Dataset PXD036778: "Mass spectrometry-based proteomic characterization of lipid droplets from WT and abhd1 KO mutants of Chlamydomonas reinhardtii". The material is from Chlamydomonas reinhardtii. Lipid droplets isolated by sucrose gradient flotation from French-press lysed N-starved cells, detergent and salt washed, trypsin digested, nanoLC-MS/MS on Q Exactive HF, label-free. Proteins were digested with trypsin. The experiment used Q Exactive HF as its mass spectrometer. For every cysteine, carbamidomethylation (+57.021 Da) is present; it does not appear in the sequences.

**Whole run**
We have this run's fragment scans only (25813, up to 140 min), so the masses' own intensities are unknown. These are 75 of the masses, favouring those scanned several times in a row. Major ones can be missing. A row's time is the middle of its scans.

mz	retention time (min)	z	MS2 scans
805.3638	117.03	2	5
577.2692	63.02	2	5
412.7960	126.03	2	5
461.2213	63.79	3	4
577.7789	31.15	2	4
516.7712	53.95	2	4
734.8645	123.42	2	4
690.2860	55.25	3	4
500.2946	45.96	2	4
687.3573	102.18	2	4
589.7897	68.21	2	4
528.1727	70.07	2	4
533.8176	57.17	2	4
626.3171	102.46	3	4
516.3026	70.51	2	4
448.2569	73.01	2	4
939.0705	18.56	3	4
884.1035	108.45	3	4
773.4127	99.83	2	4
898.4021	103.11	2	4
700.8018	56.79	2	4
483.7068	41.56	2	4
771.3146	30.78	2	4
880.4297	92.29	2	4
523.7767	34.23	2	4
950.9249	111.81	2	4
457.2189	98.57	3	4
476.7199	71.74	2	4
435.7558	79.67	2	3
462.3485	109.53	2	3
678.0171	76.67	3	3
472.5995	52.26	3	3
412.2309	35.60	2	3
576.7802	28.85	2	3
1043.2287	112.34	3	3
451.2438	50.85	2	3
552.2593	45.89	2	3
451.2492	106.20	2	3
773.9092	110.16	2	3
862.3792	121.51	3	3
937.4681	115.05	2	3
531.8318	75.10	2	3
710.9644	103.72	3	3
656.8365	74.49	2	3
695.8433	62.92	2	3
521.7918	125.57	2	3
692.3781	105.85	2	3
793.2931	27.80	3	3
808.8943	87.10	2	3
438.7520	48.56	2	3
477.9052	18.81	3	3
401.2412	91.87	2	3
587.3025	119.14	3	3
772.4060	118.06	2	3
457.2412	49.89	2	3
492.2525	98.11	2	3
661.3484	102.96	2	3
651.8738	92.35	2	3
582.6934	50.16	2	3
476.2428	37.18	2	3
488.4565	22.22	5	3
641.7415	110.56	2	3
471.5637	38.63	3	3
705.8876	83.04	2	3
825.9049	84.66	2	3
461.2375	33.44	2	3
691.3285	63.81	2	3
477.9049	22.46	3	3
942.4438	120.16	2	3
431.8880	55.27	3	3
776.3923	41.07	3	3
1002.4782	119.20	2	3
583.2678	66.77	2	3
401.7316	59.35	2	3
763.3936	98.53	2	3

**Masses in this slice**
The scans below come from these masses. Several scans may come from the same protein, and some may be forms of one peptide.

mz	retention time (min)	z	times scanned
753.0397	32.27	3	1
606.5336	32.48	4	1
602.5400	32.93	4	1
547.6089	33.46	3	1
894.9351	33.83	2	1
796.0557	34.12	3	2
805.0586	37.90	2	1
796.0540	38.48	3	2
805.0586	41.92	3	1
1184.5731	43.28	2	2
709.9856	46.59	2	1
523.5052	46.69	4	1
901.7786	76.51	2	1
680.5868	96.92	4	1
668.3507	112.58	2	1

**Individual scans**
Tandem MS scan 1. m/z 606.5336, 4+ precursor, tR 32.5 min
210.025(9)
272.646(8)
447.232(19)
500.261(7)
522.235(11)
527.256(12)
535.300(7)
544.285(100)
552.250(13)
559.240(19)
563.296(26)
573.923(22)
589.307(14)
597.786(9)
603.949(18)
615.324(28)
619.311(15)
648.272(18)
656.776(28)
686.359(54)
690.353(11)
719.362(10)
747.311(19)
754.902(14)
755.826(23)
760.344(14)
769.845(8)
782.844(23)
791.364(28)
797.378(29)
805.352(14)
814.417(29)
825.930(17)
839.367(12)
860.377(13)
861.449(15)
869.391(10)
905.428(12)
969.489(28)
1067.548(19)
Ion assignments: {"y4": 447.232, "y5 +P": 544.285, "y5^2": 272.646, "y6 +A": 615.324, "y7 +A": 686.359, "y8 +Q": 814.417, "y11 +PGV": 1067.548, "b15^2": 755.826, "b16^2 +V": 805.352, "b17^2 +Q": 869.391, "y5-NH3": 527.256, "b5-H2O": 552.250, "b15-NH3^2": 747.311, "b17-H2O^2": 860.377}
Leading candidate: QGQQQPAAAAEHTPGVQAAPTGNR plus a calcium ion in place of two protons (+37.947 Da), site not determined
Confidence: 40%

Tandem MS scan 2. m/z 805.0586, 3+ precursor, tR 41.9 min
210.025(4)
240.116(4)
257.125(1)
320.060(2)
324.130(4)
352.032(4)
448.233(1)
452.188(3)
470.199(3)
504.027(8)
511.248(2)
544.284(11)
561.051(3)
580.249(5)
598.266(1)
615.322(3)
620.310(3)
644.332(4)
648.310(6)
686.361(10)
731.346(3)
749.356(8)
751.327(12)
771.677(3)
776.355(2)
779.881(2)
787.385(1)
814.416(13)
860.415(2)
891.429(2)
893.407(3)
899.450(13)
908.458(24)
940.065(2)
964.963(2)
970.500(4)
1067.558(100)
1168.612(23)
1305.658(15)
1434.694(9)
Ion assignments: {"y5": 544.284, "y6 +A": 615.322, "y7 +A": 686.361, "y8 +Q": 814.416, "y10 +GV": 970.500, "y11 +P": 1067.558, "y12 +T": 1168.612, "y13 +H": 1305.658, "y14 +E": 1434.694, "y19^2": 908.458, "b4": 470.199, "b5 +Q": 598.266, "y9-H2O^2": 448.233, "y13-H2O^2": 644.332, "y16-H2O^2": 779.881, "y19-H2O^2": 899.450, "b3-H2O": 324.130, "b4-H2O": 452.188, "b5-H2O": 580.249, "b18-NH3^2": 891.429, "internal-QQ": 257.125, "internal-PAAAAE": 511.248}
Leading candidate: (fo)-QGQQQPAAAAEHTPGVQAAPTGNR
Confidence: 35%

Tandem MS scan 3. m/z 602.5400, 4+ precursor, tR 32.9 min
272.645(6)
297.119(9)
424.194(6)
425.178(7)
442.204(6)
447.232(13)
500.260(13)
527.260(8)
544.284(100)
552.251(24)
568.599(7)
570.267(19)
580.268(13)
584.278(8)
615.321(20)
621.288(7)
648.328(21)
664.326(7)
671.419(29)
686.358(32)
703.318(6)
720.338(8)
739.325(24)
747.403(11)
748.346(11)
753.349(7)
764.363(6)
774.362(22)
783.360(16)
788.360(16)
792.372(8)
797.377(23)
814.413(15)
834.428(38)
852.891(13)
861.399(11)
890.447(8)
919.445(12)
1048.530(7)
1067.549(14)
Ion assignments: {"y4": 447.232, "y5 +P": 544.284, "y5^2": 272.645, "y6 +A": 615.321, "y7 +A": 686.358, "y8 +Q": 814.413, "y11 +PGV": 1067.549, "y15^2": 764.363, "y19^2": 919.445, "b4": 442.204, "b5 +Q": 570.267, "b16^2": 797.377, "b17^2 +Q": 861.399, "y5-NH3": 527.260, "b3-NH3": 297.119, "b4-H2O": 424.194, "b4-NH3": 425.178, "b5-H2O": 552.251, "b7-H2O": 720.338, "b8-NH3": 792.372, "b15-NH3^2": 739.325, "b16-H2O^2": 788.360, "b17-NH3^2": 852.891}
Leading candidate: QGQQQPAAAAEHTPGVQAAPTGNR plus a sodium ion in place of a proton (+21.982 Da), site not determined
Confidence: 40%

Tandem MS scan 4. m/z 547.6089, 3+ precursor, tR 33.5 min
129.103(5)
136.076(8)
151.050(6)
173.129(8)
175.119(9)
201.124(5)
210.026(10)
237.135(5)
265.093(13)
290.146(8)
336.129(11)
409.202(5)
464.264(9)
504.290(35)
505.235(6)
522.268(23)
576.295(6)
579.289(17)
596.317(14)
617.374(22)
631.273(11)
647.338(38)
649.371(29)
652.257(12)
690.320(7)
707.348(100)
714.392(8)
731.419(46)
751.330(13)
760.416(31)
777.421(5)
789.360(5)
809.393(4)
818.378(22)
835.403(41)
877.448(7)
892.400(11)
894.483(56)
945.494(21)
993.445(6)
Ion assignments: {"y1 +R": 175.119, "y4 +PSY": 522.268, "y8": 835.403, "b2 +HV": 237.135, "b4 +IN": 464.264, "b5 +D": 579.289, "b5^2": 290.146, "b6 +Q": 707.348, "y8-NH3": 818.378, "y8-H2O^2": 409.202, "b6-NH3": 690.320, "immonium Y": 136.076}
Leading candidate: HVINDQVQGGAPSYR
Confidence: 99%

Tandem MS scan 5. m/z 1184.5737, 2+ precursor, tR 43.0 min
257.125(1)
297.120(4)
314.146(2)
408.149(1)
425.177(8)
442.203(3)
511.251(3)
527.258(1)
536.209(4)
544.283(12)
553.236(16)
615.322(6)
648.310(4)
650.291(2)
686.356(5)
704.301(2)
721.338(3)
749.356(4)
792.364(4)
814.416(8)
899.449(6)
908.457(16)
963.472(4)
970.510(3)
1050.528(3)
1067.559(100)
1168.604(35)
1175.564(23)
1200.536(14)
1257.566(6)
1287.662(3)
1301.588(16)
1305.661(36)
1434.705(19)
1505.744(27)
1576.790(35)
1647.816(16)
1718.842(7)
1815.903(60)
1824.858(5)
Ion assignments: {"y5": 544.283, "y6 +A": 615.322, "y7 +A": 686.356, "y8 +Q": 814.416, "y10 +GV": 970.510, "y11 +P": 1067.559, "y12 +T": 1168.604, "y13 +H": 1305.661, "y14 +E": 1434.705, "y15 +A": 1505.744, "y16 +A": 1576.790, "y17 +A": 1647.816, "y18 +A": 1718.842, "y19 +P": 1815.903, "y19^2": 908.457, "b3 +(pyro)-QGQ": 297.120, "b4 +Q": 425.177, "b5 +Q": 553.236, "b6 +P": 650.291, "b8 +AA": 792.364, "b12": 1200.536, "b13 +T": 1301.588, "b19": 1824.858, "y5-NH3": 527.258, "y11-NH3": 1050.528, "y13-H2O": 1287.662, "y19-H2O^2": 899.449, "y20-H2O^2": 963.472, "b4-NH3": 408.149, "b5-NH3": 536.209, "b7-NH3": 704.301, "parent-H2O^2": 1175.564, "internal-QQ": 257.125, "internal-GQQ": 314.146, "internal-GQQQ": 442.203, "internal-PAAAAE": 511.251}
Leading candidate: (pyro)-QGQQQPAAAAEHTPGVQAAPTGNR
Confidence: 99%

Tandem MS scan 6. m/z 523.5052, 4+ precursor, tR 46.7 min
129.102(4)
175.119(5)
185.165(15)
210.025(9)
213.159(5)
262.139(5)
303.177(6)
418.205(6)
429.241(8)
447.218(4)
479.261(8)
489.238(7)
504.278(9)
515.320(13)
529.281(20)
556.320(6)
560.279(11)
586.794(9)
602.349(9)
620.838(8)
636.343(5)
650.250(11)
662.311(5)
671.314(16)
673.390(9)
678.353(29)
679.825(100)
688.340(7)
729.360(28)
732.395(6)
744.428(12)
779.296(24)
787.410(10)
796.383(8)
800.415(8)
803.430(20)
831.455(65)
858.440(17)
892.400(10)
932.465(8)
Ion assignments: {"y1 +R": 175.119, "y3 +AG": 303.177, "y4 +D": 418.205, "y5 +A": 489.238, "y6 +A": 560.279, "y7 +Q": 688.340, "y8 +V": 787.410, "y9 +A": 858.440, "y11^2 +AK": 529.281, "y12^2 +D": 586.794, "y14^2 +DA": 679.825, "y7-NH3": 671.314}
Leading candidate: VETTTEADADAKAVQAADAGR isolated at M+1
Confidence: 99%

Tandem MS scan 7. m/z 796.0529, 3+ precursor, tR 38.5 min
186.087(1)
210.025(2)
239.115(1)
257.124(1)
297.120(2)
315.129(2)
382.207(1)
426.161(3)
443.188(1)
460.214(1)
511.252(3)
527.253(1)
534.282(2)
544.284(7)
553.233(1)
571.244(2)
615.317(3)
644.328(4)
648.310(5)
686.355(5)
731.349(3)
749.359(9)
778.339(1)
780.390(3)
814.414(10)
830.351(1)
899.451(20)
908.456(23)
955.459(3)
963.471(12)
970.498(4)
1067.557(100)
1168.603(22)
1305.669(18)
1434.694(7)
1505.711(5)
Against scan 5, the neutral mass is about 18.00 Da heavier. Shared peaks include scan 5's y7, y8, y10, y11, y12, y13, y14 and y19^2. Shifted by that mass: that scan's b3 to 315.129, b4 to 443.188, b5 to 571.244.
Ion assignments: {"y5": 544.284, "y6 +A": 615.317, "y7 +A": 686.355, "y8 +Q": 814.414, "y10 +GV": 970.498, "y11 +P": 1067.557, "y11^2": 534.282, "y12 +T": 1168.603, "y13 +H": 1305.669, "y14 +E": 1434.694, "y19^2": 908.456, "b2 +QG": 186.087, "b3 +Q(deam)": 315.129, "b4 +Q": 443.188, "b5 +Q": 571.244, "y5-NH3": 527.253, "y13-H2O^2": 644.328, "y19-H2O^2": 899.451, "y20-H2O^2": 963.471, "b3-H2O": 297.120, "b4-NH3": 426.161, "b5-H2O": 553.233, "internal-HT": 239.115, "internal-QQ": 257.124, "internal-PGVQ": 382.207, "internal-PAAAAE": 511.252}
Leading candidate: QGQ(deam)QQPAAAAEHTPGVQAAPTGNR
Confidence: 75%
Other candidates: Q(deam)GQQQPAAAAEHTPGVQAAPTGNR, probability 15%; QGQQ(deam)QPAAAAEHTPGVQAAPTGNR, probability 5%
Localization is not certain.

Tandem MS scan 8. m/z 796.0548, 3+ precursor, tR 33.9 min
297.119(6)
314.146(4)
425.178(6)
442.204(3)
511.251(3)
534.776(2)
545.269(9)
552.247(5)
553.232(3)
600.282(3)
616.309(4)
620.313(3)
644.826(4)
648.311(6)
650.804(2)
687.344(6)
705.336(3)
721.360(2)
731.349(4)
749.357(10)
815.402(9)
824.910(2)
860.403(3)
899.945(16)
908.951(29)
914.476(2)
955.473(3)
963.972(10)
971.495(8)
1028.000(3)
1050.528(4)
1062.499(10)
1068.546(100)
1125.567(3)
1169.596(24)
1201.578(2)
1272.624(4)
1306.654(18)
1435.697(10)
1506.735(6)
Ion assignments: {"y5": 545.269, "y6 +A": 616.309, "y7 +A": 687.344, "y8 +Q": 815.402, "y9 +V": 914.476, "y10 +G": 971.495, "y11 +P": 1068.546, "y11^2": 534.776, "y12 +T": 1169.596, "y13 +H": 1306.654, "y14 +E": 1435.697, "y15 +A": 1506.735, "y17^2 +AA": 824.910, "y19^2 +PA": 908.951, "b3 +QGQ": 314.146, "b4 +Q": 442.204, "y11-H2O": 1050.528, "y13-H2O^2": 644.826, "y19-H2O^2": 899.945, "y20-H2O^2": 963.972, "y21-H2O^2": 1028.000, "b3-NH3": 297.119, "b4-NH3": 425.178, "b5-NH3": 553.232, "b11-H2O": 1062.499, "b12-H2O^2": 600.282, "b13-H2O^2": 650.804, "internal-PAAAAE": 511.251}
Leading candidate: QGQQQPAAAAEHTPGVQAAPTGN(deam)R
Confidence: 95%

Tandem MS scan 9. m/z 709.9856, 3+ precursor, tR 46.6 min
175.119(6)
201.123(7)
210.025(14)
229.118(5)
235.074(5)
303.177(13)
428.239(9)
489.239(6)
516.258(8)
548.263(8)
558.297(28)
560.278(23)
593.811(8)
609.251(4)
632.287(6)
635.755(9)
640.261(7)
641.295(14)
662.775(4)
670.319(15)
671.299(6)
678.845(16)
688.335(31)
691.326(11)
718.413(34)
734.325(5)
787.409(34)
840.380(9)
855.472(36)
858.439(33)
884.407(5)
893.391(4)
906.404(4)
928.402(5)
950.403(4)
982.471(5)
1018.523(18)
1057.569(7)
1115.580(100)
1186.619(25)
Ion assignments: {"y1 +R": 175.119, "y3 +AG": 303.177, "y5 +AD": 489.239, "y6 +A": 560.278, "y7 +Q": 688.335, "y8 +V": 787.409, "y9 +A": 858.439, "y11 +AK": 1057.569, "y13^2 +AD(ca)": 641.295, "y15^2 +AD": 734.325, "b2 +VE": 229.118, "b12^2": 635.755, "y7-H2O": 670.319, "y7-NH3": 671.299, "y13-H2O^2": 632.287, "a2": 201.123}
Leading candidate: VETTTEADADAKAVQAADAGR plus a calcium ion in place of two protons (+37.947 Da), site not determined
Confidence: 90%

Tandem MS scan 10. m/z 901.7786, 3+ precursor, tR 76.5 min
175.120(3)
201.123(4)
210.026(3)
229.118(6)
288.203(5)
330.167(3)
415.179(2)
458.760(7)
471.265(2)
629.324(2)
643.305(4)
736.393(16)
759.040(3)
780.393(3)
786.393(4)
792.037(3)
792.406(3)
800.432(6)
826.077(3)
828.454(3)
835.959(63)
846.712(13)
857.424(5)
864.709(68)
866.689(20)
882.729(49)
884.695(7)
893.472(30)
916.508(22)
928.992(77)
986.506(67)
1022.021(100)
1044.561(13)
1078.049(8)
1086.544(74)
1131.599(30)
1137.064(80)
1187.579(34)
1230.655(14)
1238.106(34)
Against scan 9, this peptide measures about 575.38 Da heavier. The peaks in common include scan 9's b2 and y1. Shifted by that mass, divided by the ion's charge: that scan's y13^2 to 928.992 (y18^2 here), y15^2 to 1022.021 (y20^2 here).
Ion assignments: {"y1 +R": 175.120, "y8": 916.508, "y8^2": 458.760, "y14^2": 736.393, "y15^2 +K": 800.432, "y16^2 +A": 835.959, "y17^2 +D": 893.472, "y18^2 +A": 928.992, "y19^2 +D": 986.506, "y20^2 +A": 1022.021, "y21^2 +E": 1086.544, "y22^2 +T": 1137.064, "y23^2 +T": 1187.579, "y24^2 +T": 1238.106, "b2 +VE": 229.118, "b3 +T": 330.167, "y7-NH3": 828.454, "a2": 201.123}
Leading candidate: VETTTEADADAKAVQAADAGRAW(ox)LAR
Confidence: 65%

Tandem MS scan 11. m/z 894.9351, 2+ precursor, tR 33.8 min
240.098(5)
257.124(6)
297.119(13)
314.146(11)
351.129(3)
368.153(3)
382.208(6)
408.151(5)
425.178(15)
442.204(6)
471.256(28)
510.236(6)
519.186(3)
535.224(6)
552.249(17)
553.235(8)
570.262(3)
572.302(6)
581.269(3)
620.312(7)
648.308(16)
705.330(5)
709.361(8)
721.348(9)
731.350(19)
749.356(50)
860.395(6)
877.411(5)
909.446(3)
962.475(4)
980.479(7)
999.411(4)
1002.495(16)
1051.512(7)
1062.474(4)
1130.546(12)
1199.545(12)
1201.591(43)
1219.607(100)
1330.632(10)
Relative to scan 8, this peptide measures about 597.29 Da lighter. Recurring here: that scan's b3 and b4. Moved by the same mass: that scan's y11 to 471.256 (y5 here), y12 to 572.302 (y6 here), y13 to 709.361 (y7 here), y15 to 909.446 (y9 here).
Ion assignments: {"y5": 471.256, "y6 +T": 572.302, "y7 +H": 709.361, "y9 +AE": 909.446, "y10 +A": 980.479, "y11 +A": 1051.512, "y13 +PA": 1219.607, "b3 +QGQ": 314.146, "b4 +Q": 442.204, "b5 +Q": 570.262, "y10-H2O": 962.475, "y13-H2O": 1201.591, "y14-NH3": 1330.632, "b3-NH3": 297.119, "b4-NH3": 425.178, "b5-H2O": 552.249, "b5-NH3": 553.235, "b12-H2O": 1199.545, "internal-QQ": 257.124, "internal-EHT": 368.153, "internal-PGVQ": 382.208}
Leading candidate: QGQQQPAAAAEHTPGVQA
Confidence: 98%

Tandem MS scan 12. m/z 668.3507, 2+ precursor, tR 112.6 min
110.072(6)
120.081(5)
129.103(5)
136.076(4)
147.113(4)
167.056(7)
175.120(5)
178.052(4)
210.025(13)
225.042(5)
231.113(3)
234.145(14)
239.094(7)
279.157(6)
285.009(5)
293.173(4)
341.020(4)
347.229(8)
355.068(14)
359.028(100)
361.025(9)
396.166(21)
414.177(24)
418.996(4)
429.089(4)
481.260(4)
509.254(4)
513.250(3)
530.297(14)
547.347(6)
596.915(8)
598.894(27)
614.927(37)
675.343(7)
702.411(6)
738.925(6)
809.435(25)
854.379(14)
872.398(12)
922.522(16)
Ion assignments: {"y1 +K": 147.113, "y2 +S": 234.145, "y3 +L": 347.229, "y5 +TV": 547.347, "y7 +FD": 809.435, "y8 +L": 922.522, "y9^2 +H": 530.297, "b3 +EFH": 414.177, "y1-H2O": 129.103, "b3-H2O": 396.166, "b4-H2O": 509.254, "b7-H2O": 872.398, "internal-HLFD": 513.250, "immonium H": 110.072, "immonium F": 120.081}
Leading candidate: EFHLFDTVLSK
Confidence: 99%

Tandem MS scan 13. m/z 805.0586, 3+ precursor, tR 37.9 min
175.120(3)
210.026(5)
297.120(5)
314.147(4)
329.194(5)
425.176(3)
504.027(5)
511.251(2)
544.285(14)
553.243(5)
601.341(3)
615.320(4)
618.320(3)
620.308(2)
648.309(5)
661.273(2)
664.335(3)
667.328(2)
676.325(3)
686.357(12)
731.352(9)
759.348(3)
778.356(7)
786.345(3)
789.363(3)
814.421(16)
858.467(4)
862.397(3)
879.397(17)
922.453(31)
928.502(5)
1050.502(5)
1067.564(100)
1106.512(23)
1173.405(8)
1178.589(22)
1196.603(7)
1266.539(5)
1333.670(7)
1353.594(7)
Ion assignments: {"y1 +R": 175.120, "y5": 544.285, "y6 +A": 615.320, "y7 +A": 686.357, "y8 +Q": 814.421, "y11 +PGV": 1067.564, "y12 +T(fo)": 1196.603, "y13 +H": 1333.670, "y19^2": 922.453, "y21^2 +QQ": 1050.502, "b3 +QGQ": 314.147, "b6 +QQP": 667.328, "y12-H2O": 1178.589, "b3-NH3": 297.120, "b4-NH3": 425.176, "b5-NH3": 553.243, "internal-PAAAAE": 511.251}
Leading candidate: QGQQQPAAAAEHT(fo)PGVQAAPTGNR
Confidence: 40%

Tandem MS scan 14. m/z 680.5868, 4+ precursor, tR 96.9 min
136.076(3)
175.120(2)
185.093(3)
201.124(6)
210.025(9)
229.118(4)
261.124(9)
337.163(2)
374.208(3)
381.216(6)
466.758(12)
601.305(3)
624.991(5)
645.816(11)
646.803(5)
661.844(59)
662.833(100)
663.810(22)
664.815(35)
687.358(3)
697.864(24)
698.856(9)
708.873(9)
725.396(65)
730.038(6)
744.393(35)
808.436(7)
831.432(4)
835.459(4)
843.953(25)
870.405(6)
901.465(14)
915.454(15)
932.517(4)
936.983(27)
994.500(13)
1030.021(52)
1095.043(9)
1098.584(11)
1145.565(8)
Ion assignments: {"y1 +R": 175.120, "y8": 932.517, "y8^2": 466.758, "y13^2": 708.873, "y14^2 +A": 744.393, "y15^2 +K": 808.436, "y16^2 +A": 843.953, "y17^2 +D": 901.465, "y17^3": 601.305, "y18^2 +A": 936.983, "y18^3": 624.991, "y19^2 +D": 994.500, "y20^2 +A": 1030.021, "y21^3 +E": 730.038, "b2 +VE": 229.118, "a2": 201.124}
Leading candidate: VETTTEADADAKAVQAADAGRAW(diox)LAR
Confidence: 35%

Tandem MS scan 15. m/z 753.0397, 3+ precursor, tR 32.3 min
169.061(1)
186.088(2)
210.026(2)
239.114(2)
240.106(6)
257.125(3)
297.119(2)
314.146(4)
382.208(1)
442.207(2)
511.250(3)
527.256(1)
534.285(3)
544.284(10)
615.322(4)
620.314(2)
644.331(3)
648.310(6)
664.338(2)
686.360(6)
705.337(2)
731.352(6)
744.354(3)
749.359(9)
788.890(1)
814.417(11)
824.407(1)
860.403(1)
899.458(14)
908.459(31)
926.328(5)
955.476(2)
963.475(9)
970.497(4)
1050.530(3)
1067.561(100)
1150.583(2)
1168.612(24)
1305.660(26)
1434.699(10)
Against scan 5, the neutral mass is about 111.04 Da lighter. Recurring here: that scan's y7, y8, y10, y11, y12, y13, y14 and y19^2. Shifted by that mass: scan 5's b3 to 186.088 (b2 here), b4 to 314.146 (b3 here), b5 to 442.207 (b4 here).
Ion assignments: {"y5": 544.284, "y6 +A": 615.322, "y7 +A": 686.360, "y8 +Q": 814.417, "y10 +GV": 970.497, "y11 +P": 1067.561, "y11^2": 534.285, "y12 +T": 1168.612, "y13 +H": 1305.660, "y14 +E": 1434.699, "y16^2 +AA": 788.890, "y17^2 +A": 824.407, "y19^2 +PA": 908.459, "b2 +GQ": 186.088, "b3 +Q": 314.146, "b4 +Q": 442.207, "y5-NH3": 527.256, "y11-NH3": 1050.530, "y12-H2O": 1150.583, "y13-H2O^2": 644.331, "y19-H2O^2": 899.458, "y20-H2O^2": 963.475, "b2-NH3": 169.061, "b3-NH3": 297.119, "internal-HT": 239.114, "internal-QQ": 257.125, "internal-PGVQ": 382.208, "internal-PAAAAE": 511.250}
Leading candidate: GQQQPAAAAEHTPGVQAAPTGNR
Confidence: 99%

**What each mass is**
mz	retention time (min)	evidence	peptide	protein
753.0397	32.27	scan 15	GQQQPAAAAEHTPGVQAAPTGNR	Uncharacterized protein (A0A2K3DNW4)
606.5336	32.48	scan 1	QGQQQPAAAAEHTPGVQAAPTGNR + a calcium ion in place of two protons (+37.947 Da) (site open) (only a guess)	Uncharacterized protein (A0A2K3DNW4), if the peptide is right
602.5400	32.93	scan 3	QGQQQPAAAAEHTPGVQAAPTGNR and a sodium ion in place of a proton (+21.982 Da), position not fixed by the fragments (only a guess)	Uncharacterized protein (A0A2K3DNW4), if the peptide is right
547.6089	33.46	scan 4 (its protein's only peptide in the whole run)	HVINDQVQGGAPSYR	Amine oxidase domain-containing protein (A0A2K3CUP7) (rests on one peptide)
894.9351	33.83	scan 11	QGQQQPAAAAEHTPGVQA	Uncharacterized protein (A0A2K3DNW4)
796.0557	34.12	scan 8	QGQQQPAAAAEHTPGVQAAPTGN(deam)R	Uncharacterized protein (A0A2K3DNW4)
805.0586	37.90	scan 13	QGQQQPAAAAEHT(fo)PGVQAAPTGNR (only a guess)	Uncharacterized protein (A0A2K3DNW4), if the peptide is right
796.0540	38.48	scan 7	QGQ(deam)QQPAAAAEHTPGVQAAPTGNR (site uncertain)	Uncharacterized protein (A0A2K3DNW4)
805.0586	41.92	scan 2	(fo)-QGQQQPAAAAEHTPGVQAAPTGNR (only a guess)	Uncharacterized protein (A0A2K3DNW4), if the peptide is right
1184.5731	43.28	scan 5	(pyro)-QGQQQPAAAAEHTPGVQAAPTGNR	Uncharacterized protein (A0A2K3DNW4)
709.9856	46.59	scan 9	VETTTEADADAKAVQAADAGR with a calcium ion in place of two protons (+37.947 Da) (unlocalised)	Uncharacterized protein (A0A2K3DNW4)
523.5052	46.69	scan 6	VETTTEADADAKAVQAADAGR isolated at M+1	Uncharacterized protein (A0A2K3DNW4)
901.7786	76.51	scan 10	VETTTEADADAKAVQAADAGRAW(ox)LAR (uncertain)	Uncharacterized protein (A0A2K3DNW4), if the peptide is right
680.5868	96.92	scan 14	VETTTEADADAKAVQAADAGRAW(diox)LAR (only a guess)	Uncharacterized protein (A0A2K3DNW4), if the peptide is right
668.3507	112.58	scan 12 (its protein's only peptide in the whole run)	EFHLFDTVLSK	Uncharacterized protein (A8J815) (rests on one peptide)

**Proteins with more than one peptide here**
- Scans 5, 6, 7, 8, 9, 11 and 15: 4 peptides of Uncharacterized protein (CHLRE_06g278102v5, A0A2K3DNW4). These scans cover residues 143-163 and 169-192 of its 317 residues. Scans 1, 2, 3, 10, 13 and 14 may belong here too.